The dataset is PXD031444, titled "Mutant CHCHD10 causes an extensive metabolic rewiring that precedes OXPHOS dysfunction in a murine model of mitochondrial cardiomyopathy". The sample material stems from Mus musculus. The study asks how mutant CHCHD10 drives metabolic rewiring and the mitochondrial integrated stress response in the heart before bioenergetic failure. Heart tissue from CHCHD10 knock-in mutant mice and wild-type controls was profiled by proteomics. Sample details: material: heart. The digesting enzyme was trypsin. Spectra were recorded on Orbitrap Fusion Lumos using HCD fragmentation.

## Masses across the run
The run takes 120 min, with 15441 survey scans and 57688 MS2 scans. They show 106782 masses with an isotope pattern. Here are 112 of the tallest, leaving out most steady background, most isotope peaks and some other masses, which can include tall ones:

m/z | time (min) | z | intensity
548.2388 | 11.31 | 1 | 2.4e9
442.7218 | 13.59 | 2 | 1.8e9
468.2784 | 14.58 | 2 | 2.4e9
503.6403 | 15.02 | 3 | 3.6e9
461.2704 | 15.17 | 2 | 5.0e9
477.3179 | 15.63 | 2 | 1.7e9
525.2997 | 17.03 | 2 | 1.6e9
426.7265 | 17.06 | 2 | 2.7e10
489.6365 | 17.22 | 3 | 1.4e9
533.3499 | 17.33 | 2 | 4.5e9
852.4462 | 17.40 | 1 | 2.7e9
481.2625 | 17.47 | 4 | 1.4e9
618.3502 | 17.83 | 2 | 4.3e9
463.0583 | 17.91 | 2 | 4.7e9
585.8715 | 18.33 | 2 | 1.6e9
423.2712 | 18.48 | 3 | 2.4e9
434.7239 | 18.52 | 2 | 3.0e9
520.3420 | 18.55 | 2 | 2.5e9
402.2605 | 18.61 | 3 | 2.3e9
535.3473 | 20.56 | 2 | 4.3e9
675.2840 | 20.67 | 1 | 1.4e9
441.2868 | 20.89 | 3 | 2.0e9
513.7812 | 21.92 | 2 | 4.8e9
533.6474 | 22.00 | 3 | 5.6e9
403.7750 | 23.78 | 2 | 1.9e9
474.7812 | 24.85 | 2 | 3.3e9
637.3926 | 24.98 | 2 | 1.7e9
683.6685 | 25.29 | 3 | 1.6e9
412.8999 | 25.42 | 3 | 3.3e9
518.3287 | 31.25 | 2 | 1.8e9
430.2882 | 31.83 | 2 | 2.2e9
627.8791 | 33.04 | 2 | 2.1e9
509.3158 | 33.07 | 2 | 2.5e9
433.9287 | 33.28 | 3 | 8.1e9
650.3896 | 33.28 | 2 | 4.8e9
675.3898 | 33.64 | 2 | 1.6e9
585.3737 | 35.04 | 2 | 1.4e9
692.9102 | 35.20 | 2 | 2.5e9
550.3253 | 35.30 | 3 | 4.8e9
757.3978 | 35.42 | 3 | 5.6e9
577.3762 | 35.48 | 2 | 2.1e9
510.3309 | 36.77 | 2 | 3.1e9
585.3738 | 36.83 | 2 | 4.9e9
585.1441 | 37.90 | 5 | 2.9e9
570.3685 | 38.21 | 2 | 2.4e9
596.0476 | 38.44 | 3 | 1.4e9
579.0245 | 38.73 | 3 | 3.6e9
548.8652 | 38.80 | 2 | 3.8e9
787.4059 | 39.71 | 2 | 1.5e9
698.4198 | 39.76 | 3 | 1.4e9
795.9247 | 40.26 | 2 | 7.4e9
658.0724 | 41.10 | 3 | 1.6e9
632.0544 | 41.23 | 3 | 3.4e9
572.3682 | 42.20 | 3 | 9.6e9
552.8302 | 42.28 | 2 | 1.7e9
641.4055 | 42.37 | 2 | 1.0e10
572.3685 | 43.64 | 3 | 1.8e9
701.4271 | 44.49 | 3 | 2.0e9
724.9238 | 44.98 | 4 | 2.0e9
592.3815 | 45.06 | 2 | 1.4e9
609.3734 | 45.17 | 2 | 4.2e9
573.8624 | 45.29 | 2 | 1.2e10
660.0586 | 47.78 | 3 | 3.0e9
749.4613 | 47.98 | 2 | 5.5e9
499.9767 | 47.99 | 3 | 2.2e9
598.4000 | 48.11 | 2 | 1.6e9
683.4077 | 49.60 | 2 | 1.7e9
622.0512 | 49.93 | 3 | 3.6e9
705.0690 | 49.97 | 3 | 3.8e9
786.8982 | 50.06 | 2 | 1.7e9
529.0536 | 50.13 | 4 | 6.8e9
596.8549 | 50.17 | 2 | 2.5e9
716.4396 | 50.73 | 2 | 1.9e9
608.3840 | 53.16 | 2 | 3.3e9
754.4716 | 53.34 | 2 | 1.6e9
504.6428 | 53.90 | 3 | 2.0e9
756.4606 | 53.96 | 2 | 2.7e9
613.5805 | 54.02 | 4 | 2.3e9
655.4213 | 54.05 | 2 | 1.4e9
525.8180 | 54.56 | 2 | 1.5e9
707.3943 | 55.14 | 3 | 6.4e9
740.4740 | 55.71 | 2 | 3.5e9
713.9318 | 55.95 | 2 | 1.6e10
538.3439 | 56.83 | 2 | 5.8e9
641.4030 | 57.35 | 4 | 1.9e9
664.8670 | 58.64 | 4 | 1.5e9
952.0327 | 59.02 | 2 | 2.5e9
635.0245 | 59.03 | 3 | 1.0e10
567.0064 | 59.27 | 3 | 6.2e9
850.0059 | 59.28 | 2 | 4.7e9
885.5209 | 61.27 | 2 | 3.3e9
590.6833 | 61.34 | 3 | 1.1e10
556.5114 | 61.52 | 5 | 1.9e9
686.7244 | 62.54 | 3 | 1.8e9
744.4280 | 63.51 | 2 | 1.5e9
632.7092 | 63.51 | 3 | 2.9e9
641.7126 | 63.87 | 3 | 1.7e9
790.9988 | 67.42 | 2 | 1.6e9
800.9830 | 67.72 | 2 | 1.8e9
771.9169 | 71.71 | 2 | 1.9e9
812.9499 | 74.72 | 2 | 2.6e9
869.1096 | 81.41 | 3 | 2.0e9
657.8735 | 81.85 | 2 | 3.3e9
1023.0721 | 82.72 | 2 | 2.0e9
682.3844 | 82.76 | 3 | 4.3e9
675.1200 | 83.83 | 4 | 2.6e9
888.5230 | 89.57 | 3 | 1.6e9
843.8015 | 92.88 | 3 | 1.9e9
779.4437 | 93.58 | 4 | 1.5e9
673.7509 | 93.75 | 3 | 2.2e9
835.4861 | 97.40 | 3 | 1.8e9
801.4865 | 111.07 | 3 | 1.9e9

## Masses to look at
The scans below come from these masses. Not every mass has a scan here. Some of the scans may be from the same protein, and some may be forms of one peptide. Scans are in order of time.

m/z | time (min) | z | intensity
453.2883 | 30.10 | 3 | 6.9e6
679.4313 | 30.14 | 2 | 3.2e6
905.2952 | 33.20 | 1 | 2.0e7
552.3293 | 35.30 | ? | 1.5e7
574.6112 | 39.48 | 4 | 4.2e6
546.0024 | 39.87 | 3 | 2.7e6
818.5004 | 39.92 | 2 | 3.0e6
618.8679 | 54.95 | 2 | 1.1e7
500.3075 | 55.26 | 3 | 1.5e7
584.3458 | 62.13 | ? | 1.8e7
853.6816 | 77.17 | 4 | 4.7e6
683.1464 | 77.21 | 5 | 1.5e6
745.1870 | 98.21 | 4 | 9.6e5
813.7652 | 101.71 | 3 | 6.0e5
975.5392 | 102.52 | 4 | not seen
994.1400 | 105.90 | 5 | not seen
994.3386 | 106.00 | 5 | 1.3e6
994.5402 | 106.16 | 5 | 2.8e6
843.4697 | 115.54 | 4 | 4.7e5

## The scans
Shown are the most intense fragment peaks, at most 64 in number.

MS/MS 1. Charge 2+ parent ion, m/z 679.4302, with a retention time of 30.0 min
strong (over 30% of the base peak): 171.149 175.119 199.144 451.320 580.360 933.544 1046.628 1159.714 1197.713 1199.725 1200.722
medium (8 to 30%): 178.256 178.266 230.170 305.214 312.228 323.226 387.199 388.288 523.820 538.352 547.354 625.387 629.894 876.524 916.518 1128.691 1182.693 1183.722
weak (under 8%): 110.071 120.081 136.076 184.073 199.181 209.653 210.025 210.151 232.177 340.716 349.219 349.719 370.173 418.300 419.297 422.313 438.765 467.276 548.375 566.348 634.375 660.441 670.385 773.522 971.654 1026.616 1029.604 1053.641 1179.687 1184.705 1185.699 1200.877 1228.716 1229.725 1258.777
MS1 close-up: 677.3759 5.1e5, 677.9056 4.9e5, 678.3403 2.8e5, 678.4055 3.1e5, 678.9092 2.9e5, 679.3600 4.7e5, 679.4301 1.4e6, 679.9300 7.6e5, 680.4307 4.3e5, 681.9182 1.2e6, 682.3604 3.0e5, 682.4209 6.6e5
Peak annotations:
- y1 +R, 175.119
- y3 +PD, 387.199
- y5 +GK[TMTpro], 876.524
- y5^2+, 438.765
- y6 +G, 933.544
- y6^2+, 467.276
- y7 +I, 1046.628
- y7^2+, 523.820
- y8 +L, 1159.714
- y8^2+, 580.360
- y9 +V, 1258.777
- y9^2+, 629.894
- b2 +VV, 199.144
- b3 +L, 312.228
- b7, 971.654
- y3-NH3, 370.173
- y6-NH3, 916.518
- y7-NH3, 1029.604
- a2, 171.149
- int(GGK[TMTpro]), 547.354
- int(IGGK[TMTpro]), 660.441
- cleaved tag, 305.214
Assignment: VVLIGGK[TMTpro]PDR
Est. probability: 99%
Source protein: Heterogeneous nuclear ribonucleoprotein K (Hnrnpk, P61979)

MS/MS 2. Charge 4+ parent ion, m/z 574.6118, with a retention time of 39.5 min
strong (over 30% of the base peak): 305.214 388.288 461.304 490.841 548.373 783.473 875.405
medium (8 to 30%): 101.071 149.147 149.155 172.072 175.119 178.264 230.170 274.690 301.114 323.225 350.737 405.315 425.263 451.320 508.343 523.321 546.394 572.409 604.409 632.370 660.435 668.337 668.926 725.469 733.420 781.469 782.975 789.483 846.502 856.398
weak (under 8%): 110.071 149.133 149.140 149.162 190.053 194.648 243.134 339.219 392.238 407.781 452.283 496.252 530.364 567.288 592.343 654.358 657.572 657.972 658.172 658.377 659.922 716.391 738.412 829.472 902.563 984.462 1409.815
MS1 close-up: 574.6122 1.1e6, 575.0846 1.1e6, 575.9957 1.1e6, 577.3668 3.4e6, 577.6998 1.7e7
Peak annotations:
- y1 +K[TMTpro], 451.320
- y2 +P, 548.373
- y2^2+, 274.690
- y3^2+ +K[TMTpro], 490.841
- y5^2+ +NI, 604.409
- y6^2+ +E, 668.926
- y7^2+ +L, 725.469
- b2 +LK[TMTpro], 546.394
- b3 +N, 660.435
- b5 +GE, 846.502
- b9^2+, 658.377
- y2-H2O, 530.364
- y6-H2O^2+, 659.922
- y8-NH3^2+, 781.469
- b5-NH3, 829.472
- int(NGE), 301.114
- int(K[TMTpro]NGE), 733.420
- int(ENIK[TMTpro]), 789.483
- cleaved tag, 305.214
Assignment: LK[TMTpro]NGELENIK[TMTpro]PK[TMTpro]
Est. probability: 99%
Source protein: Platelet-activating factor acetylhydrolase IB subunit alpha2 (Pafah1b2, Q61206)

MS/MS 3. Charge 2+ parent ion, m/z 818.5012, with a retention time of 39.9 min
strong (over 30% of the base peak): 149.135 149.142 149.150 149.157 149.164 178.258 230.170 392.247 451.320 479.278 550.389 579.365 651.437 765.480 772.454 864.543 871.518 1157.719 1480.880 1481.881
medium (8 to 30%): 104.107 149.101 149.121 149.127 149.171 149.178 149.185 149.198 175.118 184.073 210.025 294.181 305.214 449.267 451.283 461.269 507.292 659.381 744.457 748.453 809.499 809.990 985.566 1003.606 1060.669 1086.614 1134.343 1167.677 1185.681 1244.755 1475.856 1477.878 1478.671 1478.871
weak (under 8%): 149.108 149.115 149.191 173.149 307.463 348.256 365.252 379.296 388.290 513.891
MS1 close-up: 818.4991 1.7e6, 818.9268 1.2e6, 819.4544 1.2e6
Peak annotations:
- y1 +K[TMTpro], 451.320
- y2 +V, 550.389
- y3 +T, 651.437
- y4 +N, 765.480
- y5 +V, 864.543
- y7 +PV, 1060.669
- y8 +P, 1157.719
- y8^2+, 579.365
- y9 +S, 1244.755
- b1 +[TMTpro]-S, 392.247
- b2 +S, 479.278
- b5 +PPV, 772.454
- b6 +V, 871.518
- b7 +N, 985.566
- b8 +T, 1086.614
- b9 +V, 1185.681
- y4-NH3, 748.453
- b2-H2O, 461.269
- b9-H2O, 1167.677
- a2, 451.283
- a5, 744.457
- p-H2O^2+, 809.499
- p-NH3^2+, 809.990
- int(PPV), 294.181
- int(PPVVN), 507.292
- cleaved tag, 305.214
Assignment: [TMTpro]-SSPPVVNTVK[TMTpro]
Est. probability: 99%
Source protein: Carboxylesterase 1D (Ces1d, Q8VCT4)

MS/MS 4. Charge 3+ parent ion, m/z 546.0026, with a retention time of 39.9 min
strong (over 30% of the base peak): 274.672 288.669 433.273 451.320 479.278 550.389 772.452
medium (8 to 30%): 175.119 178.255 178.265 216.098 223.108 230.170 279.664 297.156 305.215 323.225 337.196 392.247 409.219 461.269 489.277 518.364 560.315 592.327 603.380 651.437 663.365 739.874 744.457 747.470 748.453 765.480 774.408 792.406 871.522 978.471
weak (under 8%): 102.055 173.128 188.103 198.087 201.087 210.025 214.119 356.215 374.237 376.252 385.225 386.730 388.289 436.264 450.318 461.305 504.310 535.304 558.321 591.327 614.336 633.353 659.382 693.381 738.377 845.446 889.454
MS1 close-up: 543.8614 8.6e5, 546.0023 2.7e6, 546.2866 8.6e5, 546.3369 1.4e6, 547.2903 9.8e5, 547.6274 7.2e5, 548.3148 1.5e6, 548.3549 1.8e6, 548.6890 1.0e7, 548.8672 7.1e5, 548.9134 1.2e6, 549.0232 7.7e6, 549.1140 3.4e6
The same neutral mass as scan 3, in a different charge state and at about the same time. Shared peaks include that scan's b1, b2, b5, b6, y1, y2, y3 and y4.
Peak annotations:
- y1 +K[TMTpro], 451.320
- y2 +V, 550.389
- y3 +T, 651.437
- y4 +N, 765.480
- b1 +[TMTpro]-S, 392.247
- b2 +S, 479.278
- b5 +PPV, 772.452
- b6 +V, 871.522
- y4-H2O, 747.470
- y4-NH3, 748.453
- y4-H2O^2+, 374.237
- b2-H2O, 461.269
- b3-H2O, 558.321
- a5, 744.457
- int(NT-CO), 188.103
- int(NT-H2O), 198.087
- int(VN), 214.119
- int(NT), 216.098
- cleaved tag, 305.215
Assignment: [TMTpro]-SSPPVVNTVK[TMTpro]
Est. probability: 99%
Source protein: Carboxylesterase 1D (Ces1d, Q8VCT4)

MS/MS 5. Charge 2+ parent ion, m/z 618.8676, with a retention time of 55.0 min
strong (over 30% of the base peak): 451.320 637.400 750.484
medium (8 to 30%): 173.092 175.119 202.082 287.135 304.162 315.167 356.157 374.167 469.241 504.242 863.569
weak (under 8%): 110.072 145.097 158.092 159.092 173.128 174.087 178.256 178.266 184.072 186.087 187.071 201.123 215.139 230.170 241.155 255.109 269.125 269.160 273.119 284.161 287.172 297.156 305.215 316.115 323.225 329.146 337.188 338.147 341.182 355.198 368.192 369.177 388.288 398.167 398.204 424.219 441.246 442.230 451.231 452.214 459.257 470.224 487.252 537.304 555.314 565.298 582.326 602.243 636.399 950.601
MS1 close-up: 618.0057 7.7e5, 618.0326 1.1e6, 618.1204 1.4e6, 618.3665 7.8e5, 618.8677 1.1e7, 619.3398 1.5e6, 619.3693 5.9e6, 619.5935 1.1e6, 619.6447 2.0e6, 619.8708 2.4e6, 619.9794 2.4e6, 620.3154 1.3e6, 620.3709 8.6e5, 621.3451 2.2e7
Peak annotations:
- y1 +K[TMTpro], 451.320
- y2 +W, 637.400
- y3 +L, 750.484
- y4 +L, 863.569
- y5 +S, 950.601
- b2 +TA, 173.092
- b3 +N, 287.135
- b4 +S, 374.167
- b5 +L, 487.252
- b3-H2O, 269.125
- b4-H2O, 356.157
- b5-H2O, 469.241
- b5-NH3, 470.224
- b6-H2O, 582.326
- a2, 145.097
- a5, 459.257
- int(AN-CO), 158.092
- int(SL-CO), 173.128
- int(NS-CO), 174.087
- int(NS-H2O), 184.072
- int(AN), 186.087
- int(SL), 201.123
- int(NS), 202.082
- int(ANS-H2O), 255.109
- int(ANS), 273.119
- int(NSL-H2O), 297.156
- int(NSL), 315.167
- immonium W, 159.092
- cleaved tag, 305.215
Assignment: TANSLLWK[TMTpro]
Est. probability: 99%
Source protein: Carboxylesterase 1D (Ces1d, Q8VCT4)

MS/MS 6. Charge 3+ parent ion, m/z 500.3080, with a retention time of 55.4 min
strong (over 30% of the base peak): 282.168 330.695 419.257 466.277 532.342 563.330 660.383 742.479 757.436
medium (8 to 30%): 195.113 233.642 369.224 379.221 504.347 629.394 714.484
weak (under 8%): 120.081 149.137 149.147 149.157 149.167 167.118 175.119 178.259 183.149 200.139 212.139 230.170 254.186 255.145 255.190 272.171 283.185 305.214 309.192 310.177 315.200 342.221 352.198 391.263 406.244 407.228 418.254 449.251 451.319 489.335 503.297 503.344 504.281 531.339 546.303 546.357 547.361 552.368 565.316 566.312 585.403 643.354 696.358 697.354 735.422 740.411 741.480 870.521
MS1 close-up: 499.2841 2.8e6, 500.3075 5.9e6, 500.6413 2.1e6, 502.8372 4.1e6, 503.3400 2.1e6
Peak annotations:
- y1 +R, 175.119
- y2 +P, 272.171
- y3 +P, 369.224
- y4 +P, 466.277
- y4^2+, 233.642
- y5 +P, 563.330
- y5^2+, 282.168
- y6 +P, 660.383
- y6^2+, 330.695
- y7 +P, 757.436
- y7^2+, 379.221
- y8 +L, 870.521
- b1 +[TMTpro]-N, 419.257
- b2 +L, 532.342
- b3 +P, 629.394
- b4 +L, 742.479
- y2-NH3, 255.145
- y3-NH3, 352.198
- y4-NH3, 449.251
- y5-NH3, 546.303
- y6-NH3, 643.354
- y7-NH3, 740.411
- a1, 391.263
- a2, 504.347
- a4, 714.484
- int(PP-CO), 167.118
- int(PP), 195.113
- cleaved tag, 305.214
Assignment: [TMTpro]-NLPLPPPPPPR
Est. probability: 99%
Source protein: Heterogeneous nuclear ribonucleoprotein K (Hnrnpk, P61979)

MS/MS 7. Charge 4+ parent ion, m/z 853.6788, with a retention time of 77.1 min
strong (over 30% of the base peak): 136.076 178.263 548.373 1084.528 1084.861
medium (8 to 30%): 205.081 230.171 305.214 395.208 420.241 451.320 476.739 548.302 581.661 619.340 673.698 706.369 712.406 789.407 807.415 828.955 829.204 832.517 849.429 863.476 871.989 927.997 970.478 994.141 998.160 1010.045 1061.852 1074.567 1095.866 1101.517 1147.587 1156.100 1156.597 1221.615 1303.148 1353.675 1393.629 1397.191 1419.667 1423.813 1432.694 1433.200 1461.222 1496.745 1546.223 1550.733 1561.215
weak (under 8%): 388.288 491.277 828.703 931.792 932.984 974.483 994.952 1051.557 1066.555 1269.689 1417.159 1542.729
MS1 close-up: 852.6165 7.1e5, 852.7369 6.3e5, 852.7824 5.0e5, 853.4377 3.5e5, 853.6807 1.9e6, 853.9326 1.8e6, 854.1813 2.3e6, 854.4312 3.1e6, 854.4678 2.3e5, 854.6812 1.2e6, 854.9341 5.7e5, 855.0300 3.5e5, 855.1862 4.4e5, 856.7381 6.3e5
Peak annotations:
- y1 +K[TMTpro], 451.320
- y2 +P, 548.373
- y10, 1423.813
- y10^2+, 712.406
- y12^2+ +YR, 871.989
- y12^3+, 581.661
- y14^2+ +FE, 1010.045
- y14^3+, 673.698
- y15^2+ +E, 1074.567
- y16^2+ +Y, 1156.100
- y17^2+ +M, 1221.615
- y18^2+ +Y, 1303.148
- y19^2+ +T, 1353.675
- y20^2+ +S, 1397.191
- y20^3+, 931.792
- y22^2+ +GA, 1461.222
- y22^3+, 974.483
- y23^2+ +A, 1496.745
- y23^3+, 998.160
- b1 +[TMTpro]-D, 420.241
- b2 +A, 491.277
- b3 +G, 548.302
- b4 +A, 619.340
- b5 +S, 706.369
- b6 +T, 807.415
- b7 +Y, 970.478
- b8 +M, 1101.517
- b10 +YE, 1393.629
- b14^2+, 994.952
- y12-NH3^2+, 863.476
- y13-NH3^2+, 927.997
- y16-NH3^2+, 1147.587
- b6-H2O, 789.407
- p-NH3^4+, 849.429
- immonium Y, 136.076
- cleaved tag, 305.214
- y16^2+ isotope, 1156.597
Assignment: [TMTpro]-DAGASTYMYEFEYRPSFVSAMRPK[TMTpro]
Est. probability: 99%
Source protein: Carboxylesterase 1D (Ces1d, Q8VCT4)

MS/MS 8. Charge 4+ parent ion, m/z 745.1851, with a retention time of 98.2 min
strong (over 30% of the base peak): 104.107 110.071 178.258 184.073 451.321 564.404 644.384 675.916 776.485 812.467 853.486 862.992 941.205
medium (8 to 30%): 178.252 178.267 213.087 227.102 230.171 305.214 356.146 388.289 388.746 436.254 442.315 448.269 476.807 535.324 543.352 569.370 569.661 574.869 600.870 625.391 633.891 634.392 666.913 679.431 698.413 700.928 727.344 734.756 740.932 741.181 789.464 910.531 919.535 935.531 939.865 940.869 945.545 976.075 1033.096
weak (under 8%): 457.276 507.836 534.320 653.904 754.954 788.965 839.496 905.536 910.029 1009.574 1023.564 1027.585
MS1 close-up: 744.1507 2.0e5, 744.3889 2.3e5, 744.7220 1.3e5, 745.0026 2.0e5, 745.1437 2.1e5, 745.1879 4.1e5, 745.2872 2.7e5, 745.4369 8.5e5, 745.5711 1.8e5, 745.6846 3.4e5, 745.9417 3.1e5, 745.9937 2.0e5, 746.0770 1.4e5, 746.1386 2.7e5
Peak annotations:
- y1 +K[TMTpro], 451.321
- y2 +I, 564.404
- y3 +D, 679.431
- y4 +P, 776.485
- y4^2+, 388.746
- y5^2+ +H, 457.276
- y6 +N, 1027.585
- b1 +[TMTpro]-M, 436.254
- b2 +V, 535.324
- b3 +V, 634.392
- b5^2+ +AK[TMTpro], 569.370
- b6^2+ +E, 633.891
- b7^2+ +E, 698.413
- b8^2+ +L, 754.954
- b9^2+ +D, 812.467
- b10^2+ +T, 862.992
- b11^2+ +L, 919.535
- b12^2+ +L, 976.075
- b13^2+ +N, 1033.096
- b14^3+ +H, 734.756
- y5-H2O^2+, 448.269
- y6-H2O, 1009.574
- b11-H2O^2+, 910.531
- p-NH3^4+, 740.932
- int(PD), 213.087
- immonium H, 110.071
- cleaved tag, 305.214
- p-NH3^4+ isotope, 741.181
Assignment: [TMTpro]-MVVAK[TMTpro]EELDTLLNHPDIK[TMTpro]
Est. probability: 99%
Source protein: ADP-ribosylation factor-like protein 6 (Arl6, O88848)

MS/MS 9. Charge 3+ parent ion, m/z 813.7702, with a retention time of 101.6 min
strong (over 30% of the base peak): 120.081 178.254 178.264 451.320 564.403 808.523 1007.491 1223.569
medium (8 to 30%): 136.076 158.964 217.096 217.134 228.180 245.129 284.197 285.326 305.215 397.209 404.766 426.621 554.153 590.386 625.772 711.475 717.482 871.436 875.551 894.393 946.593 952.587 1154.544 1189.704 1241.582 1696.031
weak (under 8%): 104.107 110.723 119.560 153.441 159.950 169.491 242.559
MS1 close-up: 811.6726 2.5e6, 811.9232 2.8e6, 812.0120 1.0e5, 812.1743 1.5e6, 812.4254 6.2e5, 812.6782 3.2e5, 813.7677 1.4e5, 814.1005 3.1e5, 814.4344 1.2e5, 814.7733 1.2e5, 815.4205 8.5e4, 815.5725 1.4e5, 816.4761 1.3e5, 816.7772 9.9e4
Peak annotations:
- y1 +K[TMTpro], 451.320
- y2 +L, 564.403
- y3 +F, 711.475
- y4 +P, 808.523
- y4^2+, 404.766
- y6 +GS, 952.587
- b3 +AVI, 284.197
- b9, 894.393
- b10 +I, 1007.491
- b11 +F, 1154.544
- b12 +S, 1241.582
- b12-H2O, 1223.569
- int(PF-CO), 217.134
- int(PF), 245.129
- immonium F, 120.081
- cleaved tag, 305.215
Assignment: AVIGDHGDEIFSVFGSPFLK[TMTpro]
Est. probability: 99%
Source protein: Carboxylesterase 1D (Ces1d, Q8VCT4)

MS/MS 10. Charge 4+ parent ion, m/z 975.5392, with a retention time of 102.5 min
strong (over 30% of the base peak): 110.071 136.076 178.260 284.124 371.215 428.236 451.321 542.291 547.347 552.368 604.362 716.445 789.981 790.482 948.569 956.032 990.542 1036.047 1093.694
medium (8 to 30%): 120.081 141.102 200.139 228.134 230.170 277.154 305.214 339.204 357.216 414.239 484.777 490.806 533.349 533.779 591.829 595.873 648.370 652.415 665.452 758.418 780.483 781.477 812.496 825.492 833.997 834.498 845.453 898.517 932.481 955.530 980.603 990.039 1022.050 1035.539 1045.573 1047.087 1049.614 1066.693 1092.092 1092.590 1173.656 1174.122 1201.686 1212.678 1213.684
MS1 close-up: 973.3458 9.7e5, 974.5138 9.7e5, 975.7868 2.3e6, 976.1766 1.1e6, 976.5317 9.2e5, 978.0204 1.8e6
Peak annotations:
- y1 +K[TMTpro], 451.321
- y2 +T, 552.368
- y3 +L, 665.452
- y4 +D, 780.483
- y6 +PA, 948.569
- y7 +T, 1049.614
- y8 +Y, 1212.678
- b3 +[TMTpro]-K[TMTpro]EN, 980.603
- b3^2+, 490.806
- b4 +I, 1093.694
- b4^2+, 547.347
- b5^2+ +P, 595.873
- b6^2+ +L, 652.415
- b7^2+ +Q, 716.445
- b8^2+ +F, 789.981
- b11^2+ +SED, 955.530
- b12^2+ +C[Carbamidomethyl], 1035.539
- b13^2+ +L, 1092.092
- y5-NH3, 834.498
- int(NI-CO), 200.139
- int(NI), 228.134
- int(LY), 277.154
- int(PAD), 284.124
- int(PLQ), 339.204
- immonium F, 120.081
- immonium Y, 136.076
- cleaved tag, 305.214
- b8^2+ isotope, 790.482
- b11^2+ isotope, 956.032
- b12^2+ isotope, 1036.047
- b13^2+ isotope, 1092.590
- y8 isotope, 1213.684
Assignment: [TMTpro]-K[TMTpro]ENIPLQFSEDC[Carbamidomethyl]LYLNIYTPADLTK[TMTpro] as its M+1 isotope
Est. probability: 95%
Source protein: Carboxylesterase 1D (Ces1d, Q8VCT4)

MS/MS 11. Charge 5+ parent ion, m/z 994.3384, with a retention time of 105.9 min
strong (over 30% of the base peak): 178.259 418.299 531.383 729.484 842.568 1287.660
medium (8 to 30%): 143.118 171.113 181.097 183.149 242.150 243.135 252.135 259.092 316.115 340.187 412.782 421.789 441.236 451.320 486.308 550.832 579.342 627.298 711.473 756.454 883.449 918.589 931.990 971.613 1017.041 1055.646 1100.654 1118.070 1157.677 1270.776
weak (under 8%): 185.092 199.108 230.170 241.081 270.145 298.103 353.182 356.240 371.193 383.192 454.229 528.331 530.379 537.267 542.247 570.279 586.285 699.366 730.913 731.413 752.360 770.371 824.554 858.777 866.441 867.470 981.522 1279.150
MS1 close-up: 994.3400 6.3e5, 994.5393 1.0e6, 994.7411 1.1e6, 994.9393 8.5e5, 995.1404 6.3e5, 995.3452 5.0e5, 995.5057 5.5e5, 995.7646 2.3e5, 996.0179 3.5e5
Peak annotations:
- y1 +K[TMTpro], 451.320
- b1 +[TMTpro]-I, 418.299
- b2 +I, 531.383
- b4 +PT, 729.484
- b5 +L, 842.568
- b6 +E, 971.613
- b7 +E, 1100.654
- b8 +G, 1157.677
- b4-H2O, 711.473
- b5-H2O, 824.554
- int(GL-CO), 143.118
- int(GL), 171.113
- int(PT-H2O), 181.097
- int(PS), 185.092
- int(PT), 199.108
- int(EE-H2O), 241.081
- int(LQ), 242.150
- int(LE), 243.135
- int(PTA-H2O), 252.135
- int(EE), 259.092
- int(PTA), 270.145
- int(EEG-H2O), 298.103
- int(EEG), 316.115
- int(PTAT), 371.193
- int(PSPT), 383.192
- int(PTLE), 441.236
- int(PSPTA), 454.229
- int(PTLEE), 570.279
- int(PTATSQ), 586.285
- int(PTLEEG), 627.298
Assignment: [TMTpro]-IIPTLEEGLQLPSPTATSQLPLK[TMTpro]SDAVEC[Carbamidomethyl]LN[Deamidated]YQHYK[TMTpro]
Est. probability: 30%
Other candidates: [TMTpro]-IIPTLEEGLQLPSPTATSQLPLK[TMTpro]SDAVEC[Carbamidomethyl]LNYQ[Deamidated]HYK[TMTpro] 25%; [TMTpro]-IIPTLEEGLQLPSPTATSQLPLK[TMTpro]SDAVEC[Carbamidomethyl]LNYQHYK[TMTpro] as its M+1 isotope 10%; [TMTpro]-IIPTLEEGLQLPSPTATSQ[Deamidated]LPLK[TMTpro]SDAVEC[Carbamidomethyl]LNYQHYK[TMTpro] 5%
Source protein: a variant or close relative of Heterogeneous nuclear ribonucleoprotein K (Hnrnpk, P61979), if the peptide is right

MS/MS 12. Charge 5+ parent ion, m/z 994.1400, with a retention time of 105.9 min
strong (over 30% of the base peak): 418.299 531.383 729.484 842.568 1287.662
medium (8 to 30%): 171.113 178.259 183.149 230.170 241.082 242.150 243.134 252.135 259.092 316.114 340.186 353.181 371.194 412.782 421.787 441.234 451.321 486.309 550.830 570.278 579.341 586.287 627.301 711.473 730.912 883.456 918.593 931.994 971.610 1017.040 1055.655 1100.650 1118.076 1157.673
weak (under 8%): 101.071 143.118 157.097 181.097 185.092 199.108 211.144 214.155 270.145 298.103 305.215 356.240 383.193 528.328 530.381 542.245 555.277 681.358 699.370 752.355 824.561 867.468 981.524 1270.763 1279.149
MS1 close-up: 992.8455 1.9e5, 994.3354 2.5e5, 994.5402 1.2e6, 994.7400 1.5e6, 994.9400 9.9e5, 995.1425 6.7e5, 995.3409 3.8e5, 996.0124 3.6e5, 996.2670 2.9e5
Peak annotations:
- y1 +K[TMTpro], 451.321
- b1 +[TMTpro]-I, 418.299
- b2 +I, 531.383
- b4 +PT, 729.484
- b5 +L, 842.568
- b6 +E, 971.610
- b7 +E, 1100.650
- b8 +G, 1157.673
- b9 +L, 1270.763
- b4-H2O, 711.473
- b5-H2O, 824.561
- int(PTA-H2O), 252.135
- int(PTA), 270.145
- int(EEG-H2O), 298.103
- int(EEG), 316.114
- int(PTAT), 371.194
- int(PSPT), 383.193
- int(PTLE), 441.234
- int(PSPTAT), 555.277
- int(PTLEE), 570.278
- int(PTATSQ), 586.287
- int(PTLEEG), 627.301
- immonium Q, 101.071
- cleaved tag, 305.215
Assignment: [TMTpro]-IIPTLEEGLQLPSPTATSQLPLK[TMTpro]SDAVEC[Carbamidomethyl]LNYQHYK[TMTpro]
Est. probability: 90%
Source protein: a variant or close relative of Heterogeneous nuclear ribonucleoprotein K (Hnrnpk, P61979)

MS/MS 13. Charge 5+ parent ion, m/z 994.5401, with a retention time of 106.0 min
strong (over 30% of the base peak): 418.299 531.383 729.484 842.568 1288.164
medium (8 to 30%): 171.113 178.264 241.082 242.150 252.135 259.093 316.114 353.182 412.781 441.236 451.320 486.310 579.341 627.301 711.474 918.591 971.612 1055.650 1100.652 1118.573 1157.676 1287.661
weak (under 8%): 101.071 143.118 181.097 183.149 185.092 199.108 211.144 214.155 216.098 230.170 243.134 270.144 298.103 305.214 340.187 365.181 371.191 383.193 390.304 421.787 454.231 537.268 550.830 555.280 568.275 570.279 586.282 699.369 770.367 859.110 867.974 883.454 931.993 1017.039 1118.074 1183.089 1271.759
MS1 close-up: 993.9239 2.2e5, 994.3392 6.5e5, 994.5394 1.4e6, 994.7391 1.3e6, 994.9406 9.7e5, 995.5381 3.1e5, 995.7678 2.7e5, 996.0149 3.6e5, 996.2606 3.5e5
Peak annotations:
- y1 +K[TMTpro], 451.320
- b1 +[TMTpro]-I, 418.299
- b2 +I, 531.383
- b4 +PT, 729.484
- b5 +L, 842.568
- b6 +E, 971.612
- b7 +E, 1100.652
- b8 +G, 1157.676
- b4-H2O, 711.474
- a1, 390.304
- int(GL-CO), 143.118
- int(GL), 171.113
- int(PT-H2O), 181.097
- int(IP-CO), 183.149
- int(PS), 185.092
- int(PT), 199.108
- int(IP), 211.144
- int(LQ-CO), 214.155
- int(SQ), 216.098
- int(EE-H2O), 241.082
- int(LQ), 242.150
- int(LE), 243.134
- int(PTA-H2O), 252.135
- int(EE), 259.093
- int(PTA), 270.144
- int(EEG-H2O), 298.103
- int(EEG), 316.114
- int(PTAT), 371.191
- int(PSPT), 383.193
- int(PTLE), 441.236
- int(PSPTA), 454.231
- int(PSPTAT), 555.280
- int(PTLEE), 570.279
- int(PTATSQ), 586.282
- int(PTLEEG), 627.301
- immonium Q, 101.071
- cleaved tag, 305.214
Assignment: [TMTpro]-IIPTLEEGLQLPSPTATSQLPLK[TMTpro]SDAVEC[Carbamidomethyl]LN[Deamidated]YQHYK[TMTpro] as its M+1 isotope
Est. probability: 45%
Other candidates: [TMTpro]-IIPTLEEGLQLPSPTATSQLPLK[TMTpro]SDAVEC[Carbamidomethyl]LNYQ[Deamidated]HYK[TMTpro] as its M+1 isotope 25%; [TMTpro]-IIPTLEEGLQLPSPTATSQLPLK[TMTpro]SDAVEC[Carbamidomethyl]LNYQHYK[TMTpro] as its M+2 isotope 10%
The 1 Da shift has two readings: isotope or deamidation.
Source protein: a variant or close relative of Heterogeneous nuclear ribonucleoprotein K (Hnrnpk, P61979), if the peptide is right

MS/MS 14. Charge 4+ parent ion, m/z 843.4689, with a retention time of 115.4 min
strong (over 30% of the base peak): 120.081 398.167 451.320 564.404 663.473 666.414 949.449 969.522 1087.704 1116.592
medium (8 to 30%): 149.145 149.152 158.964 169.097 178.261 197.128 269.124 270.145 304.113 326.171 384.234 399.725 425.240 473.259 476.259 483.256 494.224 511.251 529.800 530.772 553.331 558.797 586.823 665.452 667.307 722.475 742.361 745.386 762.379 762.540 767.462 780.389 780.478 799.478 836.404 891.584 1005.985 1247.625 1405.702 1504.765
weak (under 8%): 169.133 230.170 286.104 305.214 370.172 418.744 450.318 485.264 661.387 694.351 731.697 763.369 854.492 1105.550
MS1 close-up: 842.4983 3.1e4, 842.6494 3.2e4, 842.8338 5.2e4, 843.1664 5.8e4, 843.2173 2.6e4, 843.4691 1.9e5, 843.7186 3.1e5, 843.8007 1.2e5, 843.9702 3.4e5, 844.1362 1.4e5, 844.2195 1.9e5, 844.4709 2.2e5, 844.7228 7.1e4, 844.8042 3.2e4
Peak annotations:
- y1 +K[TMTpro], 451.320
- y2 +L, 564.404
- y3 +V, 663.473
- y4 +V, 762.540
- y5 +E, 891.584
- y7 +PV, 1087.704
- y12^2+, 799.478
- b2 +[TMTpro]-TF, 553.331
- b3 +I, 666.414
- b4 +T, 767.462
- b5 +S, 854.492
- b6 +D, 969.522
- b7 +F, 1116.592
- b8 +M, 1247.625
- b10 +TG, 1405.702
- b11 +V, 1504.765
- int(PA), 169.097
- int(VP-CO), 169.133
- int(VP), 197.128
- int(PGN), 269.124
- int(PAT), 270.145
- int(TSD-H2O), 286.104
- int(TSD), 304.113
- int(PVE), 326.171
- int(TPGN), 370.172
- int(PGNE), 398.167
- int(PVEV), 425.240
- int(PGNEI), 511.251
- immonium F, 120.081
- cleaved tag, 305.214
Assignment: [TMTpro]-TFITSDFMTGVPATPGNEIPVEVVLK[TMTpro]
Est. probability: 99%
Source protein: GMP synthase [glutamine-hydrolyzing] (Gmps, Q3THK7)

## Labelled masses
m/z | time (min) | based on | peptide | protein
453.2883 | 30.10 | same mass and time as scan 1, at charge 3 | VVLIGGK[TMTpro]PDR | Hnrnpk
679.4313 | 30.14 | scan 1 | VVLIGGK[TMTpro]PDR | Hnrnpk
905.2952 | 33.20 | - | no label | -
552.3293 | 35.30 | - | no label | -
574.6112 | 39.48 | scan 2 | LK[TMTpro]NGELENIK[TMTpro]PK[TMTpro] | Pafah1b2
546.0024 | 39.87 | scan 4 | [TMTpro]-SSPPVVNTVK[TMTpro] | Ces1d
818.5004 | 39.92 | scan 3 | [TMTpro]-SSPPVVNTVK[TMTpro] | Ces1d
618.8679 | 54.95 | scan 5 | TANSLLWK[TMTpro] | Ces1d
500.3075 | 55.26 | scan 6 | [TMTpro]-NLPLPPPPPPR | Hnrnpk
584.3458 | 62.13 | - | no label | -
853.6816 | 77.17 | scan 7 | [TMTpro]-DAGASTYMYEFEYRPSFVSAMRPK[TMTpro] | Ces1d
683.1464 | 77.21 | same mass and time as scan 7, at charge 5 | [TMTpro]-DAGASTYMYEFEYRPSFVSAMRPK[TMTpro] | Ces1d
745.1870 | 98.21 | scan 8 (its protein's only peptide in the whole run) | [TMTpro]-MVVAK[TMTpro]EELDTLLNHPDIK[TMTpro] | Arl6 (rests on one peptide)
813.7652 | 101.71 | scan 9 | AVIGDHGDEIFSVFGSPFLK[TMTpro] | Ces1d
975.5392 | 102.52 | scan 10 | [TMTpro]-K[TMTpro]ENIPLQFSEDC[Carbamidomethyl]LYLNIYTPADLTK[TMTpro] as its M+1 isotope | Ces1d
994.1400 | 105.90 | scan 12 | [TMTpro]-IIPTLEEGLQLPSPTATSQLPLK[TMTpro]SDAVEC[Carbamidomethyl]LNYQHYK[TMTpro] | a variant or close relative of Hnrnpk
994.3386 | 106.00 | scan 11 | [TMTpro]-IIPTLEEGLQLPSPTATSQLPLK[TMTpro]SDAVEC[Carbamidomethyl]LN[Deamidated]YQHYK[TMTpro] (only a guess) | a variant or close relative of Hnrnpk, if the peptide is right
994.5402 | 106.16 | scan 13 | [TMTpro]-IIPTLEEGLQLPSPTATSQLPLK[TMTpro]SDAVEC[Carbamidomethyl]LN[Deamidated]YQHYK[TMTpro] as its M+1 isotope (only a guess) | a variant or close relative of Hnrnpk, if the peptide is right
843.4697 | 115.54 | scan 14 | [TMTpro]-TFITSDFMTGVPATPGNEIPVEVVLK[TMTpro] | Gmps

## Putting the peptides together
- Scans 1, 6 and 12: 3 peptides of Heterogeneous nuclear ribonucleoprotein K (Hnrnpk, P61979) or of its close relatives. Scans 11 and 13 may belong here too.
- Scans 3, 4, 5, 7, 9 and 10: 5 peptides of Carboxylesterase 1D (Ces1d, Q8VCT4). These scans cover residues 21-30, 105-129, 375-382 and 437-480 of its 565 residues.